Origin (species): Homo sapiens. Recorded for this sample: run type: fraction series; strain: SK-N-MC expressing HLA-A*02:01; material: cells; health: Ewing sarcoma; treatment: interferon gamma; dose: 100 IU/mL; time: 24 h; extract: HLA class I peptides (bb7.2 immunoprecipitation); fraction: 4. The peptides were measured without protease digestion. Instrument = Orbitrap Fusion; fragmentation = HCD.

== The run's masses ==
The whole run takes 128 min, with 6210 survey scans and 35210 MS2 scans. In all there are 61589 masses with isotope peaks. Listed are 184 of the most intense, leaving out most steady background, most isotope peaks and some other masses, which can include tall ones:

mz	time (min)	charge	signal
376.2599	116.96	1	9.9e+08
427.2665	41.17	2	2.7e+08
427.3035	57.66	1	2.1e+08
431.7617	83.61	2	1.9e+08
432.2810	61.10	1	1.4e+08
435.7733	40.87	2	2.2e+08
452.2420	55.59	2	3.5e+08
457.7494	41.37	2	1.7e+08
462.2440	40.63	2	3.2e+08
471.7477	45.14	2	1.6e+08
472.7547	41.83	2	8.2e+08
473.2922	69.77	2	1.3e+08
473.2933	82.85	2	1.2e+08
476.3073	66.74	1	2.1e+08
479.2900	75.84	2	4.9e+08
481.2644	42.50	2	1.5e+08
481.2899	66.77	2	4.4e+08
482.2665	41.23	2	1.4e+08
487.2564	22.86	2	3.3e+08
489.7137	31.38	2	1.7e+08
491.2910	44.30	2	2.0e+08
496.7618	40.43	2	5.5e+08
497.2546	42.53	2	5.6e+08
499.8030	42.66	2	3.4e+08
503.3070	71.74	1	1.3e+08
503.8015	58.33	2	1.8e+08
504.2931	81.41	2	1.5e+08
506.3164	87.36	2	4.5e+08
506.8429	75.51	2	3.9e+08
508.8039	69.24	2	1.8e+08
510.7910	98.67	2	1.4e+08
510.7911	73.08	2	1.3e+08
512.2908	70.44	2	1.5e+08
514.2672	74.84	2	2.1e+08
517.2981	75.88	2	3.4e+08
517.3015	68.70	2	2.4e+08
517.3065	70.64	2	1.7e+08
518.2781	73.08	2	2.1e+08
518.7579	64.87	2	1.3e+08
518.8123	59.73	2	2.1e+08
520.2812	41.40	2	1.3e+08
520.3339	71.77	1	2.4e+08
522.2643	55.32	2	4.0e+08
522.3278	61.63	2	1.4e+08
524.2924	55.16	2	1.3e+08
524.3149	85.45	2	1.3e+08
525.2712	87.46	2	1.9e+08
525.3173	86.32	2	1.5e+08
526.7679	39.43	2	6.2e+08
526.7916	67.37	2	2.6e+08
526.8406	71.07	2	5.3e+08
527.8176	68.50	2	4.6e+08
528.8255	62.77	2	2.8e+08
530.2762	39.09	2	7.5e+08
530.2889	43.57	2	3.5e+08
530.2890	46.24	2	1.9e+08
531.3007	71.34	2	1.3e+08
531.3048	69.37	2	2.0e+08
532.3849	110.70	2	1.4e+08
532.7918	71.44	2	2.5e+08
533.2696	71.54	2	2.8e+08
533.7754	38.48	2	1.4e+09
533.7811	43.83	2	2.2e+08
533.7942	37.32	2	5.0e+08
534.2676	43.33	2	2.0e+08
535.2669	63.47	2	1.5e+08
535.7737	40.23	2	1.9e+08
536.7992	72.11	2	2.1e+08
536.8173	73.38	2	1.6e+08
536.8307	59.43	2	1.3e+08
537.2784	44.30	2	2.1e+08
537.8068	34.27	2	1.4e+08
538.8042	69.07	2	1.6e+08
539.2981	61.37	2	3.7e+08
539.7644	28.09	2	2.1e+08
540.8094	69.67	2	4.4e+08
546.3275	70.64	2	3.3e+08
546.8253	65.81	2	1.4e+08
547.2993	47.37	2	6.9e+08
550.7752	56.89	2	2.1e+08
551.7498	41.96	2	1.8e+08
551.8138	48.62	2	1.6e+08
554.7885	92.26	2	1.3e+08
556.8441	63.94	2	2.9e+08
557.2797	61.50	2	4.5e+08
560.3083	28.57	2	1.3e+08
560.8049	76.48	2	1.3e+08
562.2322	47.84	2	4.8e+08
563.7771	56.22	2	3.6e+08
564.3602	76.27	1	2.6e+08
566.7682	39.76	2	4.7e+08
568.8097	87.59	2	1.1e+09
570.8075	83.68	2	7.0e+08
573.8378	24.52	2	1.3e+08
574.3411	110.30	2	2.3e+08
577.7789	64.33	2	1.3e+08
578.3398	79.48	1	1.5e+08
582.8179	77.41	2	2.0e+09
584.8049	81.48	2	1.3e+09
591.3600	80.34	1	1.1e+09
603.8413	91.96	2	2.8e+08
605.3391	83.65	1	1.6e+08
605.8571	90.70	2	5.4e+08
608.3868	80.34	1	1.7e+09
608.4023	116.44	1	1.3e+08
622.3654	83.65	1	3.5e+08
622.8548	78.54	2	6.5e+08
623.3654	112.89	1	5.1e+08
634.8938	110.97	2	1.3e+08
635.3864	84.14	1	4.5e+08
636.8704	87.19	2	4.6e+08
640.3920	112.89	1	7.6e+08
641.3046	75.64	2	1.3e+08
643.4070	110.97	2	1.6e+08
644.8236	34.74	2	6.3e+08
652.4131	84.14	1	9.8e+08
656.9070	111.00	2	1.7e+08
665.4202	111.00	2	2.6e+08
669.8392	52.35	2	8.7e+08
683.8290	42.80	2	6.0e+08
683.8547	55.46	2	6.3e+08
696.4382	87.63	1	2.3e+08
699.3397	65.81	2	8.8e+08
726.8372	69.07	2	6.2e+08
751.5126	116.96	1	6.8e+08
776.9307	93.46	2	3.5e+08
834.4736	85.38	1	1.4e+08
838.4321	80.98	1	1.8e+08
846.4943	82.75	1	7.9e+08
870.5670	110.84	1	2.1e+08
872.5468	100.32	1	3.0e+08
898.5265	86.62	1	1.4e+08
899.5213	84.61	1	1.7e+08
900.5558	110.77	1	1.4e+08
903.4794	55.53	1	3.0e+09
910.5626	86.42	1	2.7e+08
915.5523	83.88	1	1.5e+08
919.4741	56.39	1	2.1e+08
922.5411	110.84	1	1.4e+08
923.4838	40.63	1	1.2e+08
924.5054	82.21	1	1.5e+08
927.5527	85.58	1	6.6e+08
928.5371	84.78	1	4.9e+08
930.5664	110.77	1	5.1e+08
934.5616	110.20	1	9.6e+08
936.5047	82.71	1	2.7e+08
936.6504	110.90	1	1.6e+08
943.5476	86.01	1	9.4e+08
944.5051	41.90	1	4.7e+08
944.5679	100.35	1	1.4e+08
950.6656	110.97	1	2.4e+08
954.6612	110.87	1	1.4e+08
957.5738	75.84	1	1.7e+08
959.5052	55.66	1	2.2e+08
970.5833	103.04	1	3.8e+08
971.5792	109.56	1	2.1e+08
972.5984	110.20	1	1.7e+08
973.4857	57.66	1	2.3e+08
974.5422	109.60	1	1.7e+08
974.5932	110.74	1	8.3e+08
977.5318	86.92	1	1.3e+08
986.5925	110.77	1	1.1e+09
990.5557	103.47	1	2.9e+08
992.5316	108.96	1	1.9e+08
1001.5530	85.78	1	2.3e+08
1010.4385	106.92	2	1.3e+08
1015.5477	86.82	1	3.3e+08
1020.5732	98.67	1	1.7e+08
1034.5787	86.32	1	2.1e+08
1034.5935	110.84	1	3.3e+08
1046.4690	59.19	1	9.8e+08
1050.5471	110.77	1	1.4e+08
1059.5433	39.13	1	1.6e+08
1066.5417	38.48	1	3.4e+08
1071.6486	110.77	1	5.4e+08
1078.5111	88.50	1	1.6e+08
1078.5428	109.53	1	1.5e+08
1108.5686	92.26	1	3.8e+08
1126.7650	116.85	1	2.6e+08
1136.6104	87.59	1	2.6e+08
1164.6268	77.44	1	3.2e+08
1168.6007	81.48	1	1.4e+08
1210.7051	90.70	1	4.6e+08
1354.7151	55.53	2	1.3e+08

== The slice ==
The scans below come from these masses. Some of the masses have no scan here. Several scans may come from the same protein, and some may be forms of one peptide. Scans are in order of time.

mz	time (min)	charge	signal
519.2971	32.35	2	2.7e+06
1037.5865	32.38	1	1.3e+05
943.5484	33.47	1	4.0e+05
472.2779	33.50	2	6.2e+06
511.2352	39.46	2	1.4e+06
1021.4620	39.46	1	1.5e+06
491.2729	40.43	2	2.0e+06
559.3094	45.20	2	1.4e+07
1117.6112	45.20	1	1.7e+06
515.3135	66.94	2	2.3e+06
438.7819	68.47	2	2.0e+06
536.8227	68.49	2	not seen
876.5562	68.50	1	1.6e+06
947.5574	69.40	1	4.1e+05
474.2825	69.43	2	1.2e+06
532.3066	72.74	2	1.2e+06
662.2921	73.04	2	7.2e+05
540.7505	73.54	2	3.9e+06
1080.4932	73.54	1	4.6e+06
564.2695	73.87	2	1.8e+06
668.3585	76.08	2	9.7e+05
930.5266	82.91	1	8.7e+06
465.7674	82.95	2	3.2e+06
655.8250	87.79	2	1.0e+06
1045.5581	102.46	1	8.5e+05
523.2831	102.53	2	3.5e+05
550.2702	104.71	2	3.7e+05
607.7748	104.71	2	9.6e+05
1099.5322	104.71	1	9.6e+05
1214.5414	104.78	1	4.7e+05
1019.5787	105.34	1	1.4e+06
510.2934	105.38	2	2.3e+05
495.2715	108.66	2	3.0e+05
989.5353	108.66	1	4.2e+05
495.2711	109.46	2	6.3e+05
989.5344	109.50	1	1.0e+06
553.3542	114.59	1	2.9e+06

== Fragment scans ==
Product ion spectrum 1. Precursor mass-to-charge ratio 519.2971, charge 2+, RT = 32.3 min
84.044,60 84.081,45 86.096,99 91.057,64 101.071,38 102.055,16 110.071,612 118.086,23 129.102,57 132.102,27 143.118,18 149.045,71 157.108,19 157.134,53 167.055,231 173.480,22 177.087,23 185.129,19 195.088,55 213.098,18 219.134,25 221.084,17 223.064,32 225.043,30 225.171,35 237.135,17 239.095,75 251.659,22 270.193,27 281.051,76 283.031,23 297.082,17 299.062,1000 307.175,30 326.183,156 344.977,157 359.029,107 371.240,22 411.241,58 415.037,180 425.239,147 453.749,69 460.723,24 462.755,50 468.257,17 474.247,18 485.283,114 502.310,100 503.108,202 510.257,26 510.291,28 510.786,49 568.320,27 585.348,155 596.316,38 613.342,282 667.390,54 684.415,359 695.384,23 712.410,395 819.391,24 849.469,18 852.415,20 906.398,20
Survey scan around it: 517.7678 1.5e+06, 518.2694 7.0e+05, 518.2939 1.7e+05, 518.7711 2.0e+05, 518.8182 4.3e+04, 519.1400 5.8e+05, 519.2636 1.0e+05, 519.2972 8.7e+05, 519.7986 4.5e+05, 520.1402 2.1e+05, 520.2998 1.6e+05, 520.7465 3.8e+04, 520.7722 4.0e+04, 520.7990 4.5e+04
Proposed peptide: RITNQVHGL
Estimated confidence: near certain, 99%
Source protein: 26S proteasome non-ATPase regulatory subunit 7 (PSMD7, P51665)
Fragment matches: 84.04 imm Q-NH3, 86.10 imm L/I, 101.07 imm Q, 110.07 imm H, 132.10 y1+, 270.19 b2+, 307.18 b5++, 326.18 y3+, 371.24 b3+, 425.24 b7++, 453.75 b8++, 468.26 b4-NH3+, 485.28 b4+, 510.29 p-H2O++, 510.79 p-NH3++, 585.35 a5+, 596.32 b5-NH3+, 613.34 b5+, 684.42 a6+, 695.38 b6-NH3+, 712.41 b6+, 849.47 b7+

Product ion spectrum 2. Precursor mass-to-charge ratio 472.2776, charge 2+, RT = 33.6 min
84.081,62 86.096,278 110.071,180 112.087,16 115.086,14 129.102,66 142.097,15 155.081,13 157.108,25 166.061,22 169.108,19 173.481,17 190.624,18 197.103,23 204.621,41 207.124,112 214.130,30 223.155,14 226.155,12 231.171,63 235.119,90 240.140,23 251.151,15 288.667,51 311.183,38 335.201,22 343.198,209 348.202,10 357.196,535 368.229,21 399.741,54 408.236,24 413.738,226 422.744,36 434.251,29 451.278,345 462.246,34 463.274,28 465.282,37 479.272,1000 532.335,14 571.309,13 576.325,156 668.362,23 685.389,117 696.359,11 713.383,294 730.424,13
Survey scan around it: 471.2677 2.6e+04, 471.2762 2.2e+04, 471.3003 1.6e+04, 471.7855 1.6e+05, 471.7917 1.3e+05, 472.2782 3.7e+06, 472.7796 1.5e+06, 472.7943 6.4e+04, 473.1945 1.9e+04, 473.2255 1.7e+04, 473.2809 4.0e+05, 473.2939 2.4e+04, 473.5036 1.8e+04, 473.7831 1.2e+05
Proposed peptide: RGPPAPHIV
Estimated confidence: near certain, 99%
Source protein: Protein transport protein Sec24B (SEC24B, O95487)
Fragment matches: 86.10 imm L/I, 110.07 imm H, 112.09 imm R-NH3, 155.08 GP internal, 197.10 b2-NH3+, 204.62 b4++, 207.12 PH-CO internal, 214.13 b2+, 223.16 HI-CO internal, 231.17 y2+, 235.12 PH internal, 240.14 b5++, 251.15 HI internal, 288.67 b6++, 311.18 b3+, 348.20 PHI internal, 357.20 b7++, 368.23 y3+, 408.24 b4+, 413.74 b8++, 451.28 a5+, 462.25 b5-NH3+, 463.27 p-H2O++, 465.28 y4+, 479.27 b5+, 576.33 b6+, 685.39 a7+, 696.36 b7-NH3+, 713.38 b7+, 730.42 y7+

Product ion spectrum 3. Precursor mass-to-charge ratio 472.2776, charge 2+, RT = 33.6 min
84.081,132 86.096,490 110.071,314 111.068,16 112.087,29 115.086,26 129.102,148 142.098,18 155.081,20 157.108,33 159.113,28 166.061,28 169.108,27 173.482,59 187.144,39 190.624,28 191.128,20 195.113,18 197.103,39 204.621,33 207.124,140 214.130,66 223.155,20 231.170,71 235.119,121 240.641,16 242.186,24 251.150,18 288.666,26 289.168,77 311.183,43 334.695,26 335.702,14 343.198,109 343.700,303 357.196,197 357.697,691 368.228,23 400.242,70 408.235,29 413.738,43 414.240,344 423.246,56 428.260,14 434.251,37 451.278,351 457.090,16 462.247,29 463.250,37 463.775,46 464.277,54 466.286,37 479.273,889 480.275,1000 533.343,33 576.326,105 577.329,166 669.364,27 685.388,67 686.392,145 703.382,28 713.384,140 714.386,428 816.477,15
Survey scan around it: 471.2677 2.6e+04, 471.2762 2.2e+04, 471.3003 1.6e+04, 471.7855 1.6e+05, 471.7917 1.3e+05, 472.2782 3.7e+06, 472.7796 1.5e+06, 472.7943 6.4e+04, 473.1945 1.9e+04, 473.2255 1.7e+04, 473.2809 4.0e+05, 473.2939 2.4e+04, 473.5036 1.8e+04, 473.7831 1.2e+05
The same precursor as scan 2 and at about the same time. Shared peaks include that scan's b5+, b6+, b6++, b7+, b7++, b8++, y2+ and y3+.
Proposed peptide: RGPPAPHIV
Estimated confidence: near certain, 99%
Source protein: Protein transport protein Sec24B (SEC24B, O95487)
Fragment matches: 86.10 imm L/I, 110.07 imm H, 112.09 imm R-NH3, 197.10 b2-NH3+, 204.62 b4++, 214.13 b2+, 231.17 y2+, 288.67 b6++, 311.18 b3+, 357.20 b7++, 368.23 y3+, 408.24 b4+, 413.74 b8++, 451.28 a5+, 462.25 b5-NH3+, 479.27 b5+, 576.33 b6+, 685.39 a7+, 713.38 b7+

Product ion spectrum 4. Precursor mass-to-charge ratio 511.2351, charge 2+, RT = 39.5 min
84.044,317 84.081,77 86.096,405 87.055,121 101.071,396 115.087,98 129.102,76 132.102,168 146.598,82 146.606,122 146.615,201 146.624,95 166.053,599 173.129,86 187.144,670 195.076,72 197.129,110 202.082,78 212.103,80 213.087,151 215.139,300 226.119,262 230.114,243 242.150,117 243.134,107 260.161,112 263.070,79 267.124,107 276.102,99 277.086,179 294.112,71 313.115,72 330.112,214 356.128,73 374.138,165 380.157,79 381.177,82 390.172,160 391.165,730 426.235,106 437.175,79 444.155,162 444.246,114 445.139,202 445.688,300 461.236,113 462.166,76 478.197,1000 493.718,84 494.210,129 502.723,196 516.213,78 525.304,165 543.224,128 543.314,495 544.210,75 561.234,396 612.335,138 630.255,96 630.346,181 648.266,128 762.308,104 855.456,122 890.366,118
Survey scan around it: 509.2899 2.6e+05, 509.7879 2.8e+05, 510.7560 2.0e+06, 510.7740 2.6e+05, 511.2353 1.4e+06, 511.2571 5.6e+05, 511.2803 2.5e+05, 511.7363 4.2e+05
Proposed peptide: QAM(ox)DVSNQL
Estimated confidence: near certain, 99%
Source protein: Glutathione S-transferase Mu 4 (GSTM4, Q03013)
Fragment matches: 84.04 imm Q-NH3, 86.10 imm L/I, 87.06 imm N, 101.07 a1+, 132.10 y1+, 242.15 y2-H2O+, 243.13 y2-NH3+, 260.16 y2+, 330.11 b3-NH3+, 444.16 b4-H2O+, 445.14 b4-NH3+, 461.24 y4+, 462.17 b4+, 502.72 p-NH3++, 543.22 b5-H2O+, 544.21 b5-NH3+, 561.23 b5+, 630.26 b6-H2O+, 648.27 b6+, 762.31 b7+, 890.37 b8+
Likely co-fragmented peptide: TLTQVSPQM(ox), charge 2, m/z 510.76; its peaks: 166.05 y1+, 215.14 b2+, 294.11 y2+, 391.17 y3+, 444.25 b4+, 478.20 y4+, 543.31 b5+, 630.35 b6+, 855.46 b8+

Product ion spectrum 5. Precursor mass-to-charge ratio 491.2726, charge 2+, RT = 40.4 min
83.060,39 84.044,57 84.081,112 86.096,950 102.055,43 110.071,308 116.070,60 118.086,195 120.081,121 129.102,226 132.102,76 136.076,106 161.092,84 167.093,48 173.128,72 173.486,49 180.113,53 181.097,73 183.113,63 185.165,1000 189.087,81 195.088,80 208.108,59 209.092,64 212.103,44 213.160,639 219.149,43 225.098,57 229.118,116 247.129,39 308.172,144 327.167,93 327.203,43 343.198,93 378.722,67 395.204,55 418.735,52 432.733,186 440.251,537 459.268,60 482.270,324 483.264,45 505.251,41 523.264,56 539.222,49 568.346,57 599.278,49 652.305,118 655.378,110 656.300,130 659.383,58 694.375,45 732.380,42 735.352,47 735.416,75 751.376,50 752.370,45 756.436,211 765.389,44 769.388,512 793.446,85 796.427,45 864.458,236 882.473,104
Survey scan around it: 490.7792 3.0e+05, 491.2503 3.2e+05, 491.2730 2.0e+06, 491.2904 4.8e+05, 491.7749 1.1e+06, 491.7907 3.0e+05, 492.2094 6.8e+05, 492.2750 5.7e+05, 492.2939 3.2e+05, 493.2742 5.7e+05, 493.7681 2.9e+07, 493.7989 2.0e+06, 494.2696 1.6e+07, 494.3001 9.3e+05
Proposed peptide: VLLGHSQEV
Estimated confidence: near certain, 99%
Source protein: Denticleless protein homolog (DTL, Q9NZJ0)
Fragment matches: 84.04 imm E-H2O, 86.10 imm L/I, 102.06 imm E, 110.07 imm H, 118.09 y1+, 167.09 GH-CO internal, 185.17 a2+, 195.09 GH internal, 213.16 b2+, 225.10 HS internal, 229.12 y2-H2O+, 247.13 y2+, 308.17 LGH internal, 395.20 LGHS internal, 432.73 b8++, 482.27 p-H2O++, 599.28 y5+, 656.30 y6+, 735.42 b7+, 751.38 y7-H2O+, 769.39 y7+, 864.46 b8+, 882.47 y8+

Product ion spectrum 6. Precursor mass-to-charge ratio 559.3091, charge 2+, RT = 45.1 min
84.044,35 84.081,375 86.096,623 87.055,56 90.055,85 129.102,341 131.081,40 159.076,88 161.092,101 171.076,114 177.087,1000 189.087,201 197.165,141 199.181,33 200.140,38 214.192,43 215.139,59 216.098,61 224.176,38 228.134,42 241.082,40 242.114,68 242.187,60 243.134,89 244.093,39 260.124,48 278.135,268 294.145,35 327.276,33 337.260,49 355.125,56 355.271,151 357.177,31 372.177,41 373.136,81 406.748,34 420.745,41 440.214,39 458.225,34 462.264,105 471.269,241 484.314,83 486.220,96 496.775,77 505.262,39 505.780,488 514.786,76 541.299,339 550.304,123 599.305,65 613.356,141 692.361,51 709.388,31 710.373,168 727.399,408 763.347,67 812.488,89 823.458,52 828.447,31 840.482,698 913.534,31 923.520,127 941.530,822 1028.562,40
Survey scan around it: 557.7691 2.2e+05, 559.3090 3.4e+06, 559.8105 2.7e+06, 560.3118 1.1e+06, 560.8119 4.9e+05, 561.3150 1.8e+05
Proposed peptide: KIIEENITSA
Estimated confidence: near certain, 99%
Source protein: SRSF protein kinase 2 (SRPK2, P78362)
Fragment matches: 84.04 imm E-H2O, 84.08 imm K-NH3, 86.10 imm L/I, 87.06 imm N, 90.06 y1+, 159.08 y2-H2O+, 161.09 TS-CO internal, 171.08 TS-H2O internal, 177.09 y2+, 189.09 TS internal, 200.14 NI-CO internal, 214.19 a2+, 215.14 IT internal, 216.10 EN-CO internal, 224.18 b2-H2O+, 228.13 NI internal, 242.19 b2+, 243.13 IE internal, 244.09 EN internal, 260.12 y3-H2O+, 278.14 y3+, 327.28 a3+, 337.26 b3-H2O+, 355.13 EEN-H2O internal, 355.27 b3+, 357.18 ENI internal, 372.18 IEE internal, 373.14 EEN internal, 420.75 b7++, 458.23 ENIT internal, 462.26 b8-H2O++, 471.27 b8++, 484.31 b4+, 486.22 IEEN internal, 505.26 y5+, 505.78 b9-H2O++, 514.79 b9++, 550.30 p-H2O++, 613.36 b5+, 709.39 b6-H2O+, 710.37 b6-NH3+, 727.40 b6+, 763.35 y7+, 812.49 a7+, 823.46 b7-NH3+, 840.48 b7+, 913.53 a8+, 923.52 b8-H2O+, 941.53 b8+, 1028.56 b9+

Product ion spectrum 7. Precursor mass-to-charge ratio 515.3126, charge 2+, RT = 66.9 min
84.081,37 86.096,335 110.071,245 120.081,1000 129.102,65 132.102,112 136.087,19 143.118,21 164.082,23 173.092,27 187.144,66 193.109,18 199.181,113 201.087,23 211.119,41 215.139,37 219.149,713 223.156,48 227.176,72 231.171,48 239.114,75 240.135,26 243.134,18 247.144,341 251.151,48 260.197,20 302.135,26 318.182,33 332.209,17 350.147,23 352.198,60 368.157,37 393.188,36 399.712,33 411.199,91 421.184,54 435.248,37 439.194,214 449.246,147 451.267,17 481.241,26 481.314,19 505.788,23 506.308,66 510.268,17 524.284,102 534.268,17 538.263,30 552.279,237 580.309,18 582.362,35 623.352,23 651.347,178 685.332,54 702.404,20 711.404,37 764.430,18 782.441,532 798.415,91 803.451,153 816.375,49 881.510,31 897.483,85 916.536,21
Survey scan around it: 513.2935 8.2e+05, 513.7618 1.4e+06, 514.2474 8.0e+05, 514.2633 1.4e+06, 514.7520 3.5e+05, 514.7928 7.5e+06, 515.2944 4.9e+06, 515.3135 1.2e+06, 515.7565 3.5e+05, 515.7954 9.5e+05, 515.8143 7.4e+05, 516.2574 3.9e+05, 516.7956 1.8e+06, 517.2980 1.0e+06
Proposed peptide: LLTAEIEKI
Estimated confidence: likely, 75%
Competing matches: LLTLTENII - long shot, 10%
Source protein: KH domain-containing, RNA-binding, signal transduction-associated protein 1 (KHDRBS1, Q07666), if the peptide is right
Fragment matches, taking the likeliest candidate: 84.08 imm K-NH3, 86.10 imm L/I, 132.10 y1+, 199.18 a2+, 227.18 b2+, 260.20 y2+, 506.31 p-H2O++, 702.40 y6+, 803.45 y7+, 916.54 y8+
Likely co-fragmented peptide: FVAETHIVL, charge 2, m/z 514.79; its peaks: 231.17 y2+, 247.14 b2+, 318.18 b3+, 481.31 y4+, 582.36 y5+, 685.33 b6+, 711.40 y6+, 782.44 y7+, 798.42 b7+, 881.51 y8+, 897.48 b8+

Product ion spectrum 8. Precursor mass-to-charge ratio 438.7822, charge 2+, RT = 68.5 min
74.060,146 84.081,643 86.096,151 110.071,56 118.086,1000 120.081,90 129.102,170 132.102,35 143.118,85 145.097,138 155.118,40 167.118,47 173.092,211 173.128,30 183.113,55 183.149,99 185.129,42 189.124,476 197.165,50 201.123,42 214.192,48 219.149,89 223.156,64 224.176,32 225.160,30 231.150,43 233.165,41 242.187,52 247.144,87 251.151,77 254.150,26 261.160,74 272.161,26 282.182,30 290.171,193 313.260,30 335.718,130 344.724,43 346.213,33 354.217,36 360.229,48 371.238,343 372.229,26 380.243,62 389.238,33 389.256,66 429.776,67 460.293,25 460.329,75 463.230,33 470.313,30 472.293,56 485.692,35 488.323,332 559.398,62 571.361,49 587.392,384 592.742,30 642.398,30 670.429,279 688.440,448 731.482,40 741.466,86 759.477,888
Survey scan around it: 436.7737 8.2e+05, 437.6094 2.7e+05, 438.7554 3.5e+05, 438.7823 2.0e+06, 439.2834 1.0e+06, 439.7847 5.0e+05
Proposed peptide: KLFVVTAV
Estimated confidence: near certain, 99%
Source protein: Mitoguardin 1 (MIGA1, Q8NAN2)
Fragment matches: 74.06 imm T, 84.08 imm K-NH3, 86.10 imm L/I, 118.09 y1+, 120.08 imm F, 145.10 TA-CO internal, 173.09 TA internal, 173.13 VT-CO internal, 183.11 VT-H2O internal, 189.12 y2+, 201.12 VT internal, 214.19 a2+, 219.15 FV-CO internal, 224.18 b2-H2O+, 225.16 b2-NH3+, 233.17 LF-CO internal, 242.19 b2+, 247.14 FV internal, 261.16 LF internal, 272.16 y3-H2O+, 290.17 y3+, 335.72 b6-H2O++, 344.72 b6++, 346.21 FVV internal, 360.23 LFV internal, 372.23 b3-NH3+, 380.24 b7++, 389.24 y4+, 389.26 b3+, 429.78 p-H2O++, 460.33 a4+, 470.31 b4-H2O+, 488.32 b4+, 559.40 a5+, 587.39 b5+, 670.43 b6-H2O+, 688.44 b6+, 731.48 a7+, 741.47 b7-H2O+, 759.48 b7+

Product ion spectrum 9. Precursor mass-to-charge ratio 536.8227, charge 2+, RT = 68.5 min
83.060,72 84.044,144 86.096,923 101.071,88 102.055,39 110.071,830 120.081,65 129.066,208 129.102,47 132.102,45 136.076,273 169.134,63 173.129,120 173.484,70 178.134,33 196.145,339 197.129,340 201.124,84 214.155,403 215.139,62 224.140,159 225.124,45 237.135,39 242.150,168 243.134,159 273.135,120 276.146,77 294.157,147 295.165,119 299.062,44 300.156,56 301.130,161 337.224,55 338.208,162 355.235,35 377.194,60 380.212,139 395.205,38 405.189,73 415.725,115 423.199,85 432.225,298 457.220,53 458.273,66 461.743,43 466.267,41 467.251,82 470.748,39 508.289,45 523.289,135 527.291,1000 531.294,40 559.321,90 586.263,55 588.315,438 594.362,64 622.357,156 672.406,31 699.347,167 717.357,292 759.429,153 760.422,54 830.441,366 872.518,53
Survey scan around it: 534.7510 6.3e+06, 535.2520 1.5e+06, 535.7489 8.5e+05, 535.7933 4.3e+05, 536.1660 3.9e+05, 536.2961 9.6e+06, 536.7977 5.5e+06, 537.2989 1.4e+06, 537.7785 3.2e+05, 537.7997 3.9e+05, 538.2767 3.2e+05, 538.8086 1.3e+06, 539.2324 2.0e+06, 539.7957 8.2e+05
Proposed peptide: SLLSLTPSRV
Estimated confidence: near certain, 98%
Source protein: Protein KHNYN (KHNYN, O15037)
Fragment matches: 86.10 imm L/I, 173.13 a2+, 201.12 b2+, 458.27 y4+, 559.32 y5+, 672.41 y6+, 872.52 y8+
Likely co-fragmented peptide: QILEGVHYL, charge 2, m/z 536.30; its peaks: 132.10 y1+, 242.15 b2+, 295.17 y2+, 355.24 b3+, 432.23 y3+, 531.29 y4+, 588.32 y5+, 717.36 y6+, 830.44 y7+

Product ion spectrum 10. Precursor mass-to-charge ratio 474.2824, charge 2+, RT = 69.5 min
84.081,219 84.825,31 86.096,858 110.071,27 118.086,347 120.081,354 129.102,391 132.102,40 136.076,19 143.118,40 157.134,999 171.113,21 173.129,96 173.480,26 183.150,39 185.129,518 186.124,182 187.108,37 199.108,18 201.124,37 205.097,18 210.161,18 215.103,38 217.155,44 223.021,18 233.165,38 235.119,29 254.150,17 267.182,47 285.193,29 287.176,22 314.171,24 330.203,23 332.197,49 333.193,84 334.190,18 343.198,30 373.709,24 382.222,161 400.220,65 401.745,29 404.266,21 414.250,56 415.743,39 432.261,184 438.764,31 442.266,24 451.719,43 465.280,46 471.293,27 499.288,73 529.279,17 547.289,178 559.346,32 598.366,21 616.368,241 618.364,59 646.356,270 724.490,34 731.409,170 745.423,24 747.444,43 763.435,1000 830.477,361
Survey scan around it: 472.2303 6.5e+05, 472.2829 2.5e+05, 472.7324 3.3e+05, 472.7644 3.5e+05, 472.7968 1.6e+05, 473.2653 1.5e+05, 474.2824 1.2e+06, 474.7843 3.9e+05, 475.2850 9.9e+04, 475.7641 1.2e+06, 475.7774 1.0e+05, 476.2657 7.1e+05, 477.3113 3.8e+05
Proposed peptide: ALFGKVDVV
Estimated confidence: near certain, 99%
Source protein: Ankyrin repeat and sterile alpha motif domain-containing protein 1B (ANKS1B, Q7Z6G8)
Fragment matches: 84.08 imm K-NH3, 86.10 imm L/I, 118.09 y1+, 120.08 imm F, 157.13 a2+, 185.13 b2+, 186.12 GK internal, 187.11 VD-CO internal, 205.10 FG internal, 215.10 VD internal, 217.16 y2+, 285.19 GKV internal, 314.17 y3-H2O+, 332.20 b3+, 333.19 FGK internal, 343.20 KVD internal, 373.71 y7-NH3++, 382.22 y7++, 400.22 GKVD internal, 415.74 b8++, 432.26 FGKV internal, 438.76 y8++, 442.27 KVDV internal, 465.28 p-H2O++, 559.35 y5+, 598.37 b6-H2O+, 616.37 y6+, 731.41 b7+, 745.42 y7-H2O+, 763.44 y7+, 830.48 b8+

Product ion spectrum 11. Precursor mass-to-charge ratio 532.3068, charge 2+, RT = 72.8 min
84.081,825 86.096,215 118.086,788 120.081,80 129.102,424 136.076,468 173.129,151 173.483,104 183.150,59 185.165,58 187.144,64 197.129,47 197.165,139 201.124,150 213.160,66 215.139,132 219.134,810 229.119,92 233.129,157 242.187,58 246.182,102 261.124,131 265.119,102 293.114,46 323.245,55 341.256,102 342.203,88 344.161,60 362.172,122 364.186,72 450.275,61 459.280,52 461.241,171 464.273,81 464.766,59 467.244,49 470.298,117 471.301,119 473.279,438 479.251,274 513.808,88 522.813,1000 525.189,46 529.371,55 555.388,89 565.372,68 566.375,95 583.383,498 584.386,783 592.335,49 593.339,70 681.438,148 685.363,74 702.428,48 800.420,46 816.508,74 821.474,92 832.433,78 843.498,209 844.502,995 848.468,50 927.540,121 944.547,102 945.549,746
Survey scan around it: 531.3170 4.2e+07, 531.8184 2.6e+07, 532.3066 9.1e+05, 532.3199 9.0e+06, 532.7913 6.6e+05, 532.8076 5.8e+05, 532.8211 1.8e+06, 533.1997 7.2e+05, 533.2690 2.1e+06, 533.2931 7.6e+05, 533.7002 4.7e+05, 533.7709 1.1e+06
Proposed peptide: ELYEALVKV
Estimated confidence: likely, 70%
Competing matches: none of these - long shot, 30%
Source protein: 2-hydroxyacylsphingosine 1-beta-galactosyltransferase (UGT8, Q16880), if the peptide is right
Fragment matches: 84.08 imm K-NH3, 86.10 imm L/I, 118.09 y1+, 136.08 imm Y, 215.14 a2+, 246.18 y2+, 464.77 b8-H2O++, 529.37 y5+, 800.42 b7-H2O+, 821.47 y7+
Likely co-fragmented peptide: KLVELPYTV, charge 2, m/z 531.32; its peaks: 219.13 y2+, 242.19 b2+, 341.26 b3+, 470.30 b4+, 479.25 y4+, 583.38 b5+, 592.34 y5+, 843.50 b7+, 944.55 b8+

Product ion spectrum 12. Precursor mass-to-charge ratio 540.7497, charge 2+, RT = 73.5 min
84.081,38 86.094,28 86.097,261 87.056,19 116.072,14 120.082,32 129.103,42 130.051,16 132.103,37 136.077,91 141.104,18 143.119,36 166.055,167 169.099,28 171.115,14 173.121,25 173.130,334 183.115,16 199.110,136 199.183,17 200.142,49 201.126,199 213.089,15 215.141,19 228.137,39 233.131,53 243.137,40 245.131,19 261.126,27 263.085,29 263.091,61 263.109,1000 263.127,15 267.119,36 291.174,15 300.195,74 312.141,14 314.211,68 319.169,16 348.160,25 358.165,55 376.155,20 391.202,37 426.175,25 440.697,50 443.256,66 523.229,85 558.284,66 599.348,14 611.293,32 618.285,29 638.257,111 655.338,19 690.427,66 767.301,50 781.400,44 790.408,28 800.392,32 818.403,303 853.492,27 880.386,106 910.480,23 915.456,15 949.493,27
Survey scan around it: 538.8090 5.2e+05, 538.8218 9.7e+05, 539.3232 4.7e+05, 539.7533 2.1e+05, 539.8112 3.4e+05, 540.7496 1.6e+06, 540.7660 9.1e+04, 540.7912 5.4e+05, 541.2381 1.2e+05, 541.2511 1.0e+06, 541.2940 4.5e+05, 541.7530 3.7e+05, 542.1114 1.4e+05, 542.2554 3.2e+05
Proposed peptide: SLLEDPYPM(ox)
Estimated confidence: near certain, 99%
Source protein: Condensin-2 complex subunit G2 (NCAPG2, Q86XI2)
Fragment matches: 86.10 imm L/I, 136.08 imm Y, 166.06 y1+, 173.13 a2+, 183.12 b2-H2O+, 199.11 y2-CH4SO+, 201.13 b2+, 213.09 DP internal, 215.14 LE-CO internal, 233.13 PY-CO internal, 243.14 LE internal, 261.13 PY internal, 263.11 y2+, 314.21 b3+, 358.17 LED internal, 376.16 DPY internal, 426.18 y3+, 443.26 b4+, 523.23 y4+, 558.28 b5+, 638.26 y5+, 655.34 b6+, 767.30 y6+, 790.41 a7+, 800.39 b7-H2O+, 818.40 b7+, 880.39 y7+, 915.46 b8+

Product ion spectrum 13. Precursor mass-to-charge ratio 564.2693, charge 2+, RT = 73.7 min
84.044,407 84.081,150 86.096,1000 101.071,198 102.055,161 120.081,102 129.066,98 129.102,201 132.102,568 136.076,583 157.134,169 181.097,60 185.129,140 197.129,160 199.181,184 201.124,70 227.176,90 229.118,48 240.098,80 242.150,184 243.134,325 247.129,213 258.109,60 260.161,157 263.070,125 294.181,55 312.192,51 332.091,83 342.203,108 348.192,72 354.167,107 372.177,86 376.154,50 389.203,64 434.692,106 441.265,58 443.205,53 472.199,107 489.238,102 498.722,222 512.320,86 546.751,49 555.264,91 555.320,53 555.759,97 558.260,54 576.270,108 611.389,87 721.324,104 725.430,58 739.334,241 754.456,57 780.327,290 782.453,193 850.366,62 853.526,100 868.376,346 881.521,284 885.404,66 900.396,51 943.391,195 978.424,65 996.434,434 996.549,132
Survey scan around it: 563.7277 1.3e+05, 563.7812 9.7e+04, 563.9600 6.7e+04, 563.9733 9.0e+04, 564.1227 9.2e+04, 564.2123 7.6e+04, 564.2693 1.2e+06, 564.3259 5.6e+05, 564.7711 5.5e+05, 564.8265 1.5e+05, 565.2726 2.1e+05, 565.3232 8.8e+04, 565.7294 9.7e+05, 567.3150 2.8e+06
Proposed peptide: LLDM(ox)SYEQL
Estimated confidence: near certain, 99%
Source protein: Small ribosomal subunit protein uS19 (RPS15, P62841)
Fragment matches: 84.04 imm E-H2O, 86.10 imm L/I, 101.07 imm Q, 102.06 imm E, 132.10 y1+, 136.08 imm Y, 199.18 a2+, 201.12 LD-CO internal, 227.18 b2+, 229.12 LD internal, 240.10 EQ-H2O internal, 242.15 y2-H2O+, 243.13 y2-NH3+, 258.11 EQ internal, 260.16 y2+, 263.07 DM(ox) internal, 342.20 b3+, 372.18 y3-NH3+, 376.15 LDM(ox) internal, 389.20 y3+, 489.24 b4+, 555.26 p-H2O++, 555.76 p-NH3++, 558.26 b5-H2O+, 576.27 b5+, 721.32 b6-H2O+, 739.33 b6+, 850.37 b7-H2O+, 868.38 b7+, 978.42 b8-H2O+, 996.43 b8+
Likely co-fragmented peptide: RLIEVNGVDL, charge 2, m/z 564.33; its peaks: 247.13 y2+, 512.32 b4+, 611.39 b5+, 725.43 b6+, 782.45 b7+, 881.52 b8+, 996.55 b9+

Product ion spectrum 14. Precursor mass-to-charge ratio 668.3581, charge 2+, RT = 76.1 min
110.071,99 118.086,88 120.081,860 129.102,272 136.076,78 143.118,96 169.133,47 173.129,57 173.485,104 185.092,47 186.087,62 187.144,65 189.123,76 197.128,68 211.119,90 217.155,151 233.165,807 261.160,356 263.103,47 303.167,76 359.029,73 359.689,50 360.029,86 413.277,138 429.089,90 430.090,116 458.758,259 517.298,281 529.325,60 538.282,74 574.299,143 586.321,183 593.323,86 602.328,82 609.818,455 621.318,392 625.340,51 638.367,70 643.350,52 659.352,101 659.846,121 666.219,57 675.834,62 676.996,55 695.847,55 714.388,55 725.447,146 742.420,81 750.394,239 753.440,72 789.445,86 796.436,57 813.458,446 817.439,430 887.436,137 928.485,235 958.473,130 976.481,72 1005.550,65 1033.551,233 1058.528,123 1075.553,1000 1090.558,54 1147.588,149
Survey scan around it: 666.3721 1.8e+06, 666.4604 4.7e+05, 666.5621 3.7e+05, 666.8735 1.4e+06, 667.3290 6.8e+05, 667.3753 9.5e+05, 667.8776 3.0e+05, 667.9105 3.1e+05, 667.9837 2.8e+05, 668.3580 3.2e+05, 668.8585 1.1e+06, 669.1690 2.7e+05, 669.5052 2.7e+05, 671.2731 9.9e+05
Proposed peptide: FIFDARPSVNAV
Estimated confidence: near certain, 99%
Source protein: Phosphatidylinositol-3,5-bisphosphate 3-phosphatase MTMR2 (MTMR2, Q13614)
Fragment matches: 118.09 y1+, 120.08 imm F, 185.09 PS internal, 186.09 NA internal, 189.12 y2+, 233.17 a2+, 261.16 b2+, 263.10 FD internal, 303.17 y3+, 538.28 y10++, 574.30 b10++, 586.32 y6+, 609.82 b11++, 659.35 p-H2O++, 659.85 p-NH3++, 742.42 y7+, 750.39 b6+, 796.44 y8-NH3+, 813.46 y8+, 928.49 y9+, 1005.55 a9+, 1033.55 b9+, 1058.53 y10-NH3+, 1075.55 y10+, 1147.59 b10+

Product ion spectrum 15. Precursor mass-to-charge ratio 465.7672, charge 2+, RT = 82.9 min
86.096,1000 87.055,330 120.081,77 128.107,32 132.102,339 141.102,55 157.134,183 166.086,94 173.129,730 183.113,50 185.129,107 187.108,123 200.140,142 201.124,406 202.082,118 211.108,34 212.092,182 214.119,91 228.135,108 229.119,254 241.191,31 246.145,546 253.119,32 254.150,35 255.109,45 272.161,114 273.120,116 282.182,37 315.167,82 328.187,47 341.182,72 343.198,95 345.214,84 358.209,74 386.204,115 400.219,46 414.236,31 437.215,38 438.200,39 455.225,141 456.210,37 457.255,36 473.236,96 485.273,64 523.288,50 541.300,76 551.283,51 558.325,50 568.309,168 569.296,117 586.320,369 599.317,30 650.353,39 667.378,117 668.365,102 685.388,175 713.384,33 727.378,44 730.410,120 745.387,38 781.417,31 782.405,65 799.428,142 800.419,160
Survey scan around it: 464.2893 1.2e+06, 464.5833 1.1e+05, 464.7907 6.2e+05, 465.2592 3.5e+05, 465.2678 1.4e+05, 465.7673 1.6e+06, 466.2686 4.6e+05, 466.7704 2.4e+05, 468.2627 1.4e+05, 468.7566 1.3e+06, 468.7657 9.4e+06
Proposed peptide: SLASNIVNL
Estimated confidence: near certain, 99%
Source protein: Calmodulin-regulated spectrin-associated protein 1 (CAMSAP1, Q5T5Y3)
Fragment matches: 86.10 imm L/I, 87.06 imm N, 132.10 y1+, 157.13 LA-CO internal, 173.13 a2+, 183.11 b2-H2O+, 185.13 LA internal, 201.12 b2+, 202.08 SN internal, 214.12 VN internal, 228.14 y2-H2O+, 229.12 y2-NH3+, 246.15 y2+, 254.15 b3-H2O+, 255.11 ASN-H2O internal, 272.16 b3+, 273.12 ASN internal, 315.17 SNI internal, 328.19 y3-NH3+, 341.18 b4-H2O+, 345.21 y3+, 386.20 LASN internal, 414.24 SNIV internal, 455.23 b5-H2O+, 456.21 b5-NH3+, 457.26 p-NH3++, 473.24 b5+, 558.33 a6+, 568.31 b6-H2O+, 569.30 b6-NH3+, 586.32 b6+, 667.38 b7-H2O+, 668.37 b7-NH3+, 685.39 b7+, 713.38 y7-NH3+, 730.41 y7+, 781.42 b8-H2O+, 782.41 b8-NH3+, 799.43 b8+

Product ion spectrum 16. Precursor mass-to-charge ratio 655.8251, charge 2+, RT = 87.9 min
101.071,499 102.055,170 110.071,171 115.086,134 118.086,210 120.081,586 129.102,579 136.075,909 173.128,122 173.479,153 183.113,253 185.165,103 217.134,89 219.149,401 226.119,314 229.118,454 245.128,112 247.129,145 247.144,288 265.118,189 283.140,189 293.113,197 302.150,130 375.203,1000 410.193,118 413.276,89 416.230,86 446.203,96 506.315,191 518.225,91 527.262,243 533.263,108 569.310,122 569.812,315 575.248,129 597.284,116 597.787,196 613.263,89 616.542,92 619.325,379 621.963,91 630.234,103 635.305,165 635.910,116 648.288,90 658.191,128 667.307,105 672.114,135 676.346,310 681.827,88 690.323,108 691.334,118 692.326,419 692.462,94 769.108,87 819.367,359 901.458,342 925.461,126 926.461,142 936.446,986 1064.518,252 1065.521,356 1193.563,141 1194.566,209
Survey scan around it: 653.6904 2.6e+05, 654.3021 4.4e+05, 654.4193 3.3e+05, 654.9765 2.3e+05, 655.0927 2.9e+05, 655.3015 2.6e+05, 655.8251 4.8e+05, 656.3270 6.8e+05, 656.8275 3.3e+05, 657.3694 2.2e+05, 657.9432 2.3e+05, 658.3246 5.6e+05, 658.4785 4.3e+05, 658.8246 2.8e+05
Proposed peptide: FVQPFGPQYEV
Estimated confidence: near certain, 99%
Source protein: Centrosomal protein of 192 kDa (CEP192, Q8TEP8)
Fragment matches: 101.07 imm Q, 102.06 imm E, 118.09 y1+, 120.08 imm F, 136.08 imm Y, 217.13 PF-CO internal, 219.15 a2+, 226.12 QP internal, 229.12 y2-H2O+, 245.13 PF internal, 247.13 y2+, 247.14 b2+, 265.12 YE-CO internal, 283.14 GPQ internal, 293.11 YE internal, 302.15 PFG internal, 375.20 b3+, 410.19 y3+, 446.20 GPQY internal, 518.23 PQYE internal, 527.26 PFGPQ internal, 619.33 b5+, 635.31 y5+, 676.35 b6+, 690.32 PFGPQY internal, 692.33 y6+, 901.46 b8+, 936.45 y8+, 1064.52 b9+, 1193.56 b10+

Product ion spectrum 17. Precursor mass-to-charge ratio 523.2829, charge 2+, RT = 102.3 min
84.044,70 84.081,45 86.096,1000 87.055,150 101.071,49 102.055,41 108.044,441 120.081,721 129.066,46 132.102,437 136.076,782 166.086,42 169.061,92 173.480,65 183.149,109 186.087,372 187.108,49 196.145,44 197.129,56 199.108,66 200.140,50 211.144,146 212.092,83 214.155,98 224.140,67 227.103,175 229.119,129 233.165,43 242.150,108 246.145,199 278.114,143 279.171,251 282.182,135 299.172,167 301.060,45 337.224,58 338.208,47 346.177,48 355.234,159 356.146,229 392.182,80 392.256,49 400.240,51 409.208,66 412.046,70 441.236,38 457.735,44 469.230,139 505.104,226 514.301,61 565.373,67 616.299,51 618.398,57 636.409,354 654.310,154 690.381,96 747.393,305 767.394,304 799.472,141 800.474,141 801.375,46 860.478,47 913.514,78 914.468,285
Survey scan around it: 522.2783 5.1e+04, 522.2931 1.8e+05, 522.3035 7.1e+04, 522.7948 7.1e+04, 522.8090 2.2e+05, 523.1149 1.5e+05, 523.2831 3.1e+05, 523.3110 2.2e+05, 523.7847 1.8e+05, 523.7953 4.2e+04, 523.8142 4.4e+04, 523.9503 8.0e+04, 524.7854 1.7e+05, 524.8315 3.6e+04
Proposed peptide: GQLPEELFL
Estimated confidence: near certain, 99%
Source protein: 40-kDa huntingtin-associated protein (F8A1, P23610)
Fragment matches: 84.04 imm E-H2O, 86.10 imm L/I, 101.07 imm Q, 102.06 imm E, 120.08 imm F, 132.10 y1+, 169.06 b2-NH3+, 183.15 LP-CO internal, 186.09 b2+, 199.11 PE-CO internal, 211.14 LP internal, 227.10 PE internal, 279.17 y2+, 299.17 b3+, 356.15 PEE internal, 392.26 y3+, 469.23 LPEE internal, 616.30 PEELF internal, 654.31 b6+, 747.39 y6+, 767.39 b7+, 860.48 y7+, 914.47 b8+
Likely co-fragmented peptide: QLLPLAYNL, charge 2, m/z 522.81; its peaks: 242.15 b2+, 246.15 y2+, 355.23 b3+, 409.21 y3+, 565.37 b5+, 636.41 b6+, 690.38 y6+, 799.47 b7+, 913.51 b8+

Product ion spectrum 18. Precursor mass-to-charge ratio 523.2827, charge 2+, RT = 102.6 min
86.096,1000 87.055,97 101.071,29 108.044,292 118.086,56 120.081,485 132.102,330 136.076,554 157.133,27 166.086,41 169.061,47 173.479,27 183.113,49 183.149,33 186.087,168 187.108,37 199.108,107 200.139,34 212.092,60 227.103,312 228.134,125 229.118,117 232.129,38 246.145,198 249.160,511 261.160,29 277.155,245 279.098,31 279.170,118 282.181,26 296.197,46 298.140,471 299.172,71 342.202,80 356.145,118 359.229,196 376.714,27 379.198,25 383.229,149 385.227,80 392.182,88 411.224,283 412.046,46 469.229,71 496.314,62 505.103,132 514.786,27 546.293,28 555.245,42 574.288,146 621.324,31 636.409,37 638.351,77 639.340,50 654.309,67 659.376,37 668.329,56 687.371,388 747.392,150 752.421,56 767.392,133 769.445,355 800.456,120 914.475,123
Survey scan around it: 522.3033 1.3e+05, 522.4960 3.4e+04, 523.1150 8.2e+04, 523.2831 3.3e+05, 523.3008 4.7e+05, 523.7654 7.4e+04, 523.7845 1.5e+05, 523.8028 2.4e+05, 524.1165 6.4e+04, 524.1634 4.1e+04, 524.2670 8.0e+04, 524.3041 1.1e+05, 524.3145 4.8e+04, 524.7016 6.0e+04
The same precursor as scan 17 and at about the same time. The peaks in common include that scan's b2+, b3+, b6+, b7+, y1+, y2+ and y6+.
Proposed peptide: GQLPEELFL
Estimated confidence: near certain, 99%
Source protein: 40-kDa huntingtin-associated protein (F8A1, P23610)
Fragment matches: 86.10 imm L/I, 101.07 imm Q, 120.08 imm F, 132.10 y1+, 169.06 b2-NH3+, 186.09 b2+, 261.16 y2-H2O+, 279.17 y2+, 299.17 b3+, 356.15 PEE internal, 379.20 b4-NH3+, 469.23 LPEE internal, 654.31 b6+, 747.39 y6+, 767.39 b7+

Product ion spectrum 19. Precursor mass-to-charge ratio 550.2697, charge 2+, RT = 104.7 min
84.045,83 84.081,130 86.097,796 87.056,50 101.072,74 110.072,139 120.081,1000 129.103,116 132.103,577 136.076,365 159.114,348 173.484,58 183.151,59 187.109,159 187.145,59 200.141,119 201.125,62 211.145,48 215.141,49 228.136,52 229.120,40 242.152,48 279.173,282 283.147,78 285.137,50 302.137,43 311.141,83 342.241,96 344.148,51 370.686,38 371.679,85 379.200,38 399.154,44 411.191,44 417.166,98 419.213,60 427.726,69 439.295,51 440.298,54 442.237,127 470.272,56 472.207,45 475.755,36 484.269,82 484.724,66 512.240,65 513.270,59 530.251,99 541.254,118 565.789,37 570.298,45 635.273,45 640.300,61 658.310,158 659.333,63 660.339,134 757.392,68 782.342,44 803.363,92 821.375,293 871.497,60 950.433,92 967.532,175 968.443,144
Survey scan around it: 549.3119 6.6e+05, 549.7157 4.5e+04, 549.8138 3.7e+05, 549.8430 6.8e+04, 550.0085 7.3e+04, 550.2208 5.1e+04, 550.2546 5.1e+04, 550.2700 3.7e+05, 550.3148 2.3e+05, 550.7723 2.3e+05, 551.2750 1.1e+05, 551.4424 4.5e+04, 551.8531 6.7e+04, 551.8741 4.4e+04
Proposed peptide: SVDDLQYFL
Estimated confidence: near certain, 99%
Source protein: Neuropeptide Y receptor type 5 (NPY5R, Q15761)
Fragment matches: 84.05 imm Q-NH3, 86.10 imm L/I, 101.07 imm Q, 120.08 imm F, 132.10 y1+, 136.08 imm Y, 159.11 a2+, 187.11 b2+, 201.13 DL-CO internal, 229.12 DL internal, 242.15 LQ internal, 279.17 y2+, 283.15 YF-CO internal, 302.14 b3+, 311.14 YF internal, 344.15 DDL internal, 399.15 b4-H2O+, 417.17 b4+, 442.24 y3+, 472.21 DDLQ internal, 512.24 b5-H2O+, 530.25 b5+, 570.30 y4+, 640.30 b6-H2O+, 658.31 b6+, 803.36 b7-H2O+, 821.38 b7+, 950.43 b8-H2O+, 968.44 b8+

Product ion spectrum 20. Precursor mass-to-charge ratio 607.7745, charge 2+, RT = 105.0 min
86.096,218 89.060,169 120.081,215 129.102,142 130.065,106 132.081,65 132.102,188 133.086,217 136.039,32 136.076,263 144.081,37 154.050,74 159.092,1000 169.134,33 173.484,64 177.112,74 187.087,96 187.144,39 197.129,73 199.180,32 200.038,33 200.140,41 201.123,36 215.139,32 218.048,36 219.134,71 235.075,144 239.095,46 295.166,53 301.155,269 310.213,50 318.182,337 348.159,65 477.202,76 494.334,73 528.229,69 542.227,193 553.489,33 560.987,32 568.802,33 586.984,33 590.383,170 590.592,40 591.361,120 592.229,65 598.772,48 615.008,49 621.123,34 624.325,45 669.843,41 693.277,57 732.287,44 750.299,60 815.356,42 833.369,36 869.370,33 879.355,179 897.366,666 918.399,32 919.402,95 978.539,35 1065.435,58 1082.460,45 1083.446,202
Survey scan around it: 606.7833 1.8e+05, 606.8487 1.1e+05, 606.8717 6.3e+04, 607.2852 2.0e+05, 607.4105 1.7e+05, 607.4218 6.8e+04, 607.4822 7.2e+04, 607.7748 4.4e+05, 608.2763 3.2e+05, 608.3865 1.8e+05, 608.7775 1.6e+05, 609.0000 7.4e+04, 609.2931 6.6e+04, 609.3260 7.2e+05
Proposed peptide: SM(ox)LEDTGFWL
Estimated confidence: near certain, 99%
Source protein: Condensin-2 complex subunit G2 (NCAPG2, Q86XI2)
Fragment matches: 86.10 imm L/I, 120.08 imm F, 132.10 y1+, 159.09 imm W, 235.08 b2+, 318.18 y2+, 348.16 b3+, 477.20 b4+, 528.23 b5-CH4SO+, 592.23 b5+, 598.77 p-H2O++, 693.28 b6+, 732.29 b7-H2O+, 750.30 b7+, 833.37 b8-CH4SO+, 869.37 a8+, 879.36 b8-H2O+, 897.37 b8+, 1065.44 b9-H2O+, 1083.45 b9+

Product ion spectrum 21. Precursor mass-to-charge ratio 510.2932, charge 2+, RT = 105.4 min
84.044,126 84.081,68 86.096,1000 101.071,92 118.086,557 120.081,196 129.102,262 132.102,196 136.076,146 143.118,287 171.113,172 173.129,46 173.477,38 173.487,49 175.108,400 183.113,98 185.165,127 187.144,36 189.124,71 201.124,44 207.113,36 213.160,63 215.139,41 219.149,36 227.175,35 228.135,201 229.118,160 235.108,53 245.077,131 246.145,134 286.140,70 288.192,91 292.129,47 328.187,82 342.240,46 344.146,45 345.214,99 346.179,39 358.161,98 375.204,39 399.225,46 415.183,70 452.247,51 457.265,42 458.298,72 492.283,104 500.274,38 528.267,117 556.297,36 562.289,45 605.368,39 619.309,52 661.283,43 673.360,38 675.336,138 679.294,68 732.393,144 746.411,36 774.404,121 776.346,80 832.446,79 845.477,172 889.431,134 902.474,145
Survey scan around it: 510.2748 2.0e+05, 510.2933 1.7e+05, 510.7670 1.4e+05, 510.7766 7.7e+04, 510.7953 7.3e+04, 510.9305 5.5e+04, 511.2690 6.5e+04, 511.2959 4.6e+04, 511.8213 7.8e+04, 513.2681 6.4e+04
Proposed peptide: VLDAYGLLGV
Estimated confidence: near certain, 99%
Source protein: Synaptojanin-1 (SYNJ1, O43426)
Fragment matches: 86.10 imm L/I, 118.09 y1+, 136.08 imm Y, 175.11 y2+, 185.17 a2+, 201.12 LD-CO internal, 207.11 AY-CO internal, 213.16 b2+, 227.18 LL internal, 229.12 LD internal, 235.11 AY internal, 288.19 y3+, 292.13 AYG internal, 328.19 b3+, 399.23 b4+, 458.30 y5+, 562.29 b5+, 619.31 b6+, 732.39 b7+, 845.48 b8+
Likely co-fragmented peptide: GLDELFVQV, charge 2, m/z 510.28; its peaks: 171.11 b2+, 246.15 y2+, 286.14 b3+, 345.21 y3+, 415.18 b4+, 492.28 y4+, 528.27 b5+, 605.37 y5+, 675.34 b6+, 774.40 b7+

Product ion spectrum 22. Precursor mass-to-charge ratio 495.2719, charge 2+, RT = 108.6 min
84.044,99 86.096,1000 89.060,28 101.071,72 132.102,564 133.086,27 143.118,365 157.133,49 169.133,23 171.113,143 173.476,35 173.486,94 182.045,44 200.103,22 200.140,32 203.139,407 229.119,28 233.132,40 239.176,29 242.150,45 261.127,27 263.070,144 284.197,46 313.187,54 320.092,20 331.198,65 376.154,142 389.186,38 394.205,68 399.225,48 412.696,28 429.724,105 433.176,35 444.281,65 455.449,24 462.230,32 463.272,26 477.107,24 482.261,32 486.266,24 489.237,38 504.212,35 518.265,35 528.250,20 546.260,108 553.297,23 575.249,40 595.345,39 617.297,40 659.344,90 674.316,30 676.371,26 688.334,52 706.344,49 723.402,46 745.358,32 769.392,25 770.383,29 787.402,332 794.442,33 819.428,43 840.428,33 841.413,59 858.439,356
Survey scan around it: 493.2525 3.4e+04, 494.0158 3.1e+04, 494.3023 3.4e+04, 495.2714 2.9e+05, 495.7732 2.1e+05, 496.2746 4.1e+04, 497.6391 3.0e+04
Proposed peptide: GLLDM(ox)LQAL
Estimated confidence: near certain, 99%
Source protein: Transportin-3 (TNPO3, Q9Y5L0)
Fragment matches: 84.04 imm Q-NH3, 86.10 imm L/I, 101.07 imm Q, 132.10 y1+, 143.12 a2+, 171.11 b2+, 200.10 QA internal, 203.14 y2+, 229.12 LD internal, 233.13 M(ox)L-CO internal, 242.15 LQ internal, 261.13 M(ox)L internal, 263.07 DM(ox) internal, 284.20 b3+, 313.19 y3-H2O+, 331.20 y3+, 376.15 LDM(ox) internal, 389.19 M(ox)LQ internal, 399.23 b4+, 444.28 y4+, 463.27 p-CH4SO++, 482.26 b5-CH4SO+, 486.27 p-H2O++, 489.24 LLDM(ox) internal, 504.21 DM(ox)LQ internal, 518.27 a5+, 528.25 b5-H2O+, 546.26 b5+, 595.35 b6-CH4SO+, 659.34 b6+, 688.33 y6-H2O+, 706.34 y6+, 723.40 b7-CH4SO+, 769.39 b7-H2O+, 770.38 b7-NH3+, 787.40 b7+, 794.44 b8-CH4SO+, 819.43 y7+, 840.43 b8-H2O+, 841.41 b8-NH3+, 858.44 b8+

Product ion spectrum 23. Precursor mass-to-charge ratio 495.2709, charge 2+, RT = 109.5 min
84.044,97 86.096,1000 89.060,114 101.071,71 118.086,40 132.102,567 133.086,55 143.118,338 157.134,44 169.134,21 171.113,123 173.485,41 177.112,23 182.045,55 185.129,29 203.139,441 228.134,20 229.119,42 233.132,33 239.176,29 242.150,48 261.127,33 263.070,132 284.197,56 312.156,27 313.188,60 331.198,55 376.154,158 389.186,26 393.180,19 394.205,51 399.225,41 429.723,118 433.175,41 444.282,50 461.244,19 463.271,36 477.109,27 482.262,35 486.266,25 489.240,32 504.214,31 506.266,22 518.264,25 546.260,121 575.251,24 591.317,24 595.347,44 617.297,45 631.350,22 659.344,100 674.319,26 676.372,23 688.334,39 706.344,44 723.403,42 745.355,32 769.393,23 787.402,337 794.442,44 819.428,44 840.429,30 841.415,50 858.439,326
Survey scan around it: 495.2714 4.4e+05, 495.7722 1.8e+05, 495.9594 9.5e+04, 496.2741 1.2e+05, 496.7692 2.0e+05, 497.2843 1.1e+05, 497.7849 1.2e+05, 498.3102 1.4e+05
The same precursor as scan 22. The peaks in common include scan 22's b7+, b8+, y1+, y2+, y3+, y4+, y6+ and y7+.
Proposed peptide: GLLDM(ox)LQAL
Estimated confidence: near certain, 99%
Source protein: Transportin-3 (TNPO3, Q9Y5L0)
Fragment matches: 84.04 imm Q-NH3, 86.10 imm L/I, 101.07 imm Q, 132.10 y1+, 143.12 a2+, 171.11 b2+, 185.13 y2-H2O+, 203.14 y2+, 229.12 LD internal, 233.13 M(ox)L-CO internal, 242.15 LQ internal, 261.13 M(ox)L internal, 263.07 DM(ox) internal, 284.20 b3+, 313.19 y3-H2O+, 331.20 y3+, 376.15 LDM(ox) internal, 389.19 M(ox)LQ internal, 399.23 b4+, 444.28 y4+, 463.27 p-CH4SO++, 482.26 b5-CH4SO+, 486.27 p-H2O++, 489.24 LLDM(ox) internal, 504.21 DM(ox)LQ internal, 518.26 a5+, 546.26 b5+, 591.32 y5+, 595.35 b6-CH4SO+, 631.35 a6+, 659.34 b6+, 688.33 y6-H2O+, 706.34 y6+, 723.40 b7-CH4SO+, 769.39 b7-H2O+, 787.40 b7+, 794.44 b8-CH4SO+, 819.43 y7+, 840.43 b8-H2O+, 841.42 b8-NH3+, 858.44 b8+

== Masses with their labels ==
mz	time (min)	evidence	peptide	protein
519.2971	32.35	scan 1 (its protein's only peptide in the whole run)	RITNQVHGL	PSMD7 (rests on one peptide)
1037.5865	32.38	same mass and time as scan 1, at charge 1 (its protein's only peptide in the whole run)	RITNQVHGL	PSMD7 (rests on one peptide)
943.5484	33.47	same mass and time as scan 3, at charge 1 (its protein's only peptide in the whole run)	RGPPAPHIV	SEC24B (rests on one peptide)
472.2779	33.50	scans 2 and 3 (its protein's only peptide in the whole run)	RGPPAPHIV	SEC24B (rests on one peptide)
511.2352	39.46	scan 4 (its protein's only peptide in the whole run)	QAM(ox)DVSNQL	GSTM4 (rests on one peptide)
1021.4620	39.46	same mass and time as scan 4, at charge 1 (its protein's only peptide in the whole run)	QAM(ox)DVSNQL	GSTM4 (rests on one peptide)
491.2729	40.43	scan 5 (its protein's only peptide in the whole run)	VLLGHSQEV	DTL (rests on one peptide)
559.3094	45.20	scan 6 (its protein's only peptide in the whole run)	KIIEENITSA	SRPK2 (rests on one peptide)
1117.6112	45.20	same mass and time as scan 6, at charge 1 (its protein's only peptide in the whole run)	KIIEENITSA	SRPK2 (rests on one peptide)
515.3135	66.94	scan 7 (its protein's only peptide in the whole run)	LLTAEIEKI (uncertain)	KHDRBS1, if the peptide is right (rests on one peptide)
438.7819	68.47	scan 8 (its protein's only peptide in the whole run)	KLFVVTAV	MIGA1 (rests on one peptide)
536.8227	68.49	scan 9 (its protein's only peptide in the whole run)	SLLSLTPSRV	KHNYN (rests on one peptide)
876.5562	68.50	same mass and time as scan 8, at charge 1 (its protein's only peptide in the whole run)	KLFVVTAV	MIGA1 (rests on one peptide)
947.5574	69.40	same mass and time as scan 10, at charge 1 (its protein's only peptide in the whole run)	ALFGKVDVV	ANKS1B (rests on one peptide)
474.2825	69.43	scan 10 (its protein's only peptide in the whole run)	ALFGKVDVV	ANKS1B (rests on one peptide)
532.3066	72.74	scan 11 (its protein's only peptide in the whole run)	ELYEALVKV (uncertain)	UGT8, if the peptide is right (rests on one peptide)
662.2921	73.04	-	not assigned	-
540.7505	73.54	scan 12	SLLEDPYPM(ox)	NCAPG2
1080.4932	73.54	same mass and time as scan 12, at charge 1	SLLEDPYPM(ox)	NCAPG2
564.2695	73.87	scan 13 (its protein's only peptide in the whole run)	LLDM(ox)SYEQL	RPS15 (rests on one peptide)
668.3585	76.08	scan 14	FIFDARPSVNAV	MTMR2
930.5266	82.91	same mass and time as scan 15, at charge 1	SLASNIVNL	CAMSAP1
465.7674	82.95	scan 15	SLASNIVNL	CAMSAP1
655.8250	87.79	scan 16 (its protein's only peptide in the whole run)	FVQPFGPQYEV	CEP192 (rests on one peptide)
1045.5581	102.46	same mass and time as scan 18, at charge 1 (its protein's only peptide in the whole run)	GQLPEELFL	F8A1 (rests on one peptide)
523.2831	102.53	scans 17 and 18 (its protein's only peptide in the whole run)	GQLPEELFL	F8A1 (rests on one peptide)
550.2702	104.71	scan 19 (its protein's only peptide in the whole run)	SVDDLQYFL	NPY5R (rests on one peptide)
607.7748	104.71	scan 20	SM(ox)LEDTGFWL	NCAPG2
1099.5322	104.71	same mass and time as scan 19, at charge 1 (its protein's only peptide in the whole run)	SVDDLQYFL	NPY5R (rests on one peptide)
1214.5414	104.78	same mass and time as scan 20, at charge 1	SM(ox)LEDTGFWL	NCAPG2
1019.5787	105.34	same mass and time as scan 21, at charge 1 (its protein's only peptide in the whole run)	VLDAYGLLGV	SYNJ1 (rests on one peptide)
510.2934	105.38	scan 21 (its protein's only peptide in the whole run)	VLDAYGLLGV	SYNJ1 (rests on one peptide)
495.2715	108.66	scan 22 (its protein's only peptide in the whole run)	GLLDM(ox)LQAL	TNPO3 (rests on one peptide)
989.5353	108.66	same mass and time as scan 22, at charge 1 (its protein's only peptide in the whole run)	GLLDM(ox)LQAL	TNPO3 (rests on one peptide)
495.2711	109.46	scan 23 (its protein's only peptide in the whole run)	GLLDM(ox)LQAL	TNPO3 (rests on one peptide)
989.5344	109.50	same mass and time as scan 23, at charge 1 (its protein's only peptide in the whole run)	GLLDM(ox)LQAL	TNPO3 (rests on one peptide)
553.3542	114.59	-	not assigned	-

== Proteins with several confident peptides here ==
- Scans 12 and 20: 2 peptides of Condensin-2 complex subunit G2 (NCAPG2, Q86XI2). These scans cover residues 383-391 and 845-854 of its 1143 residues.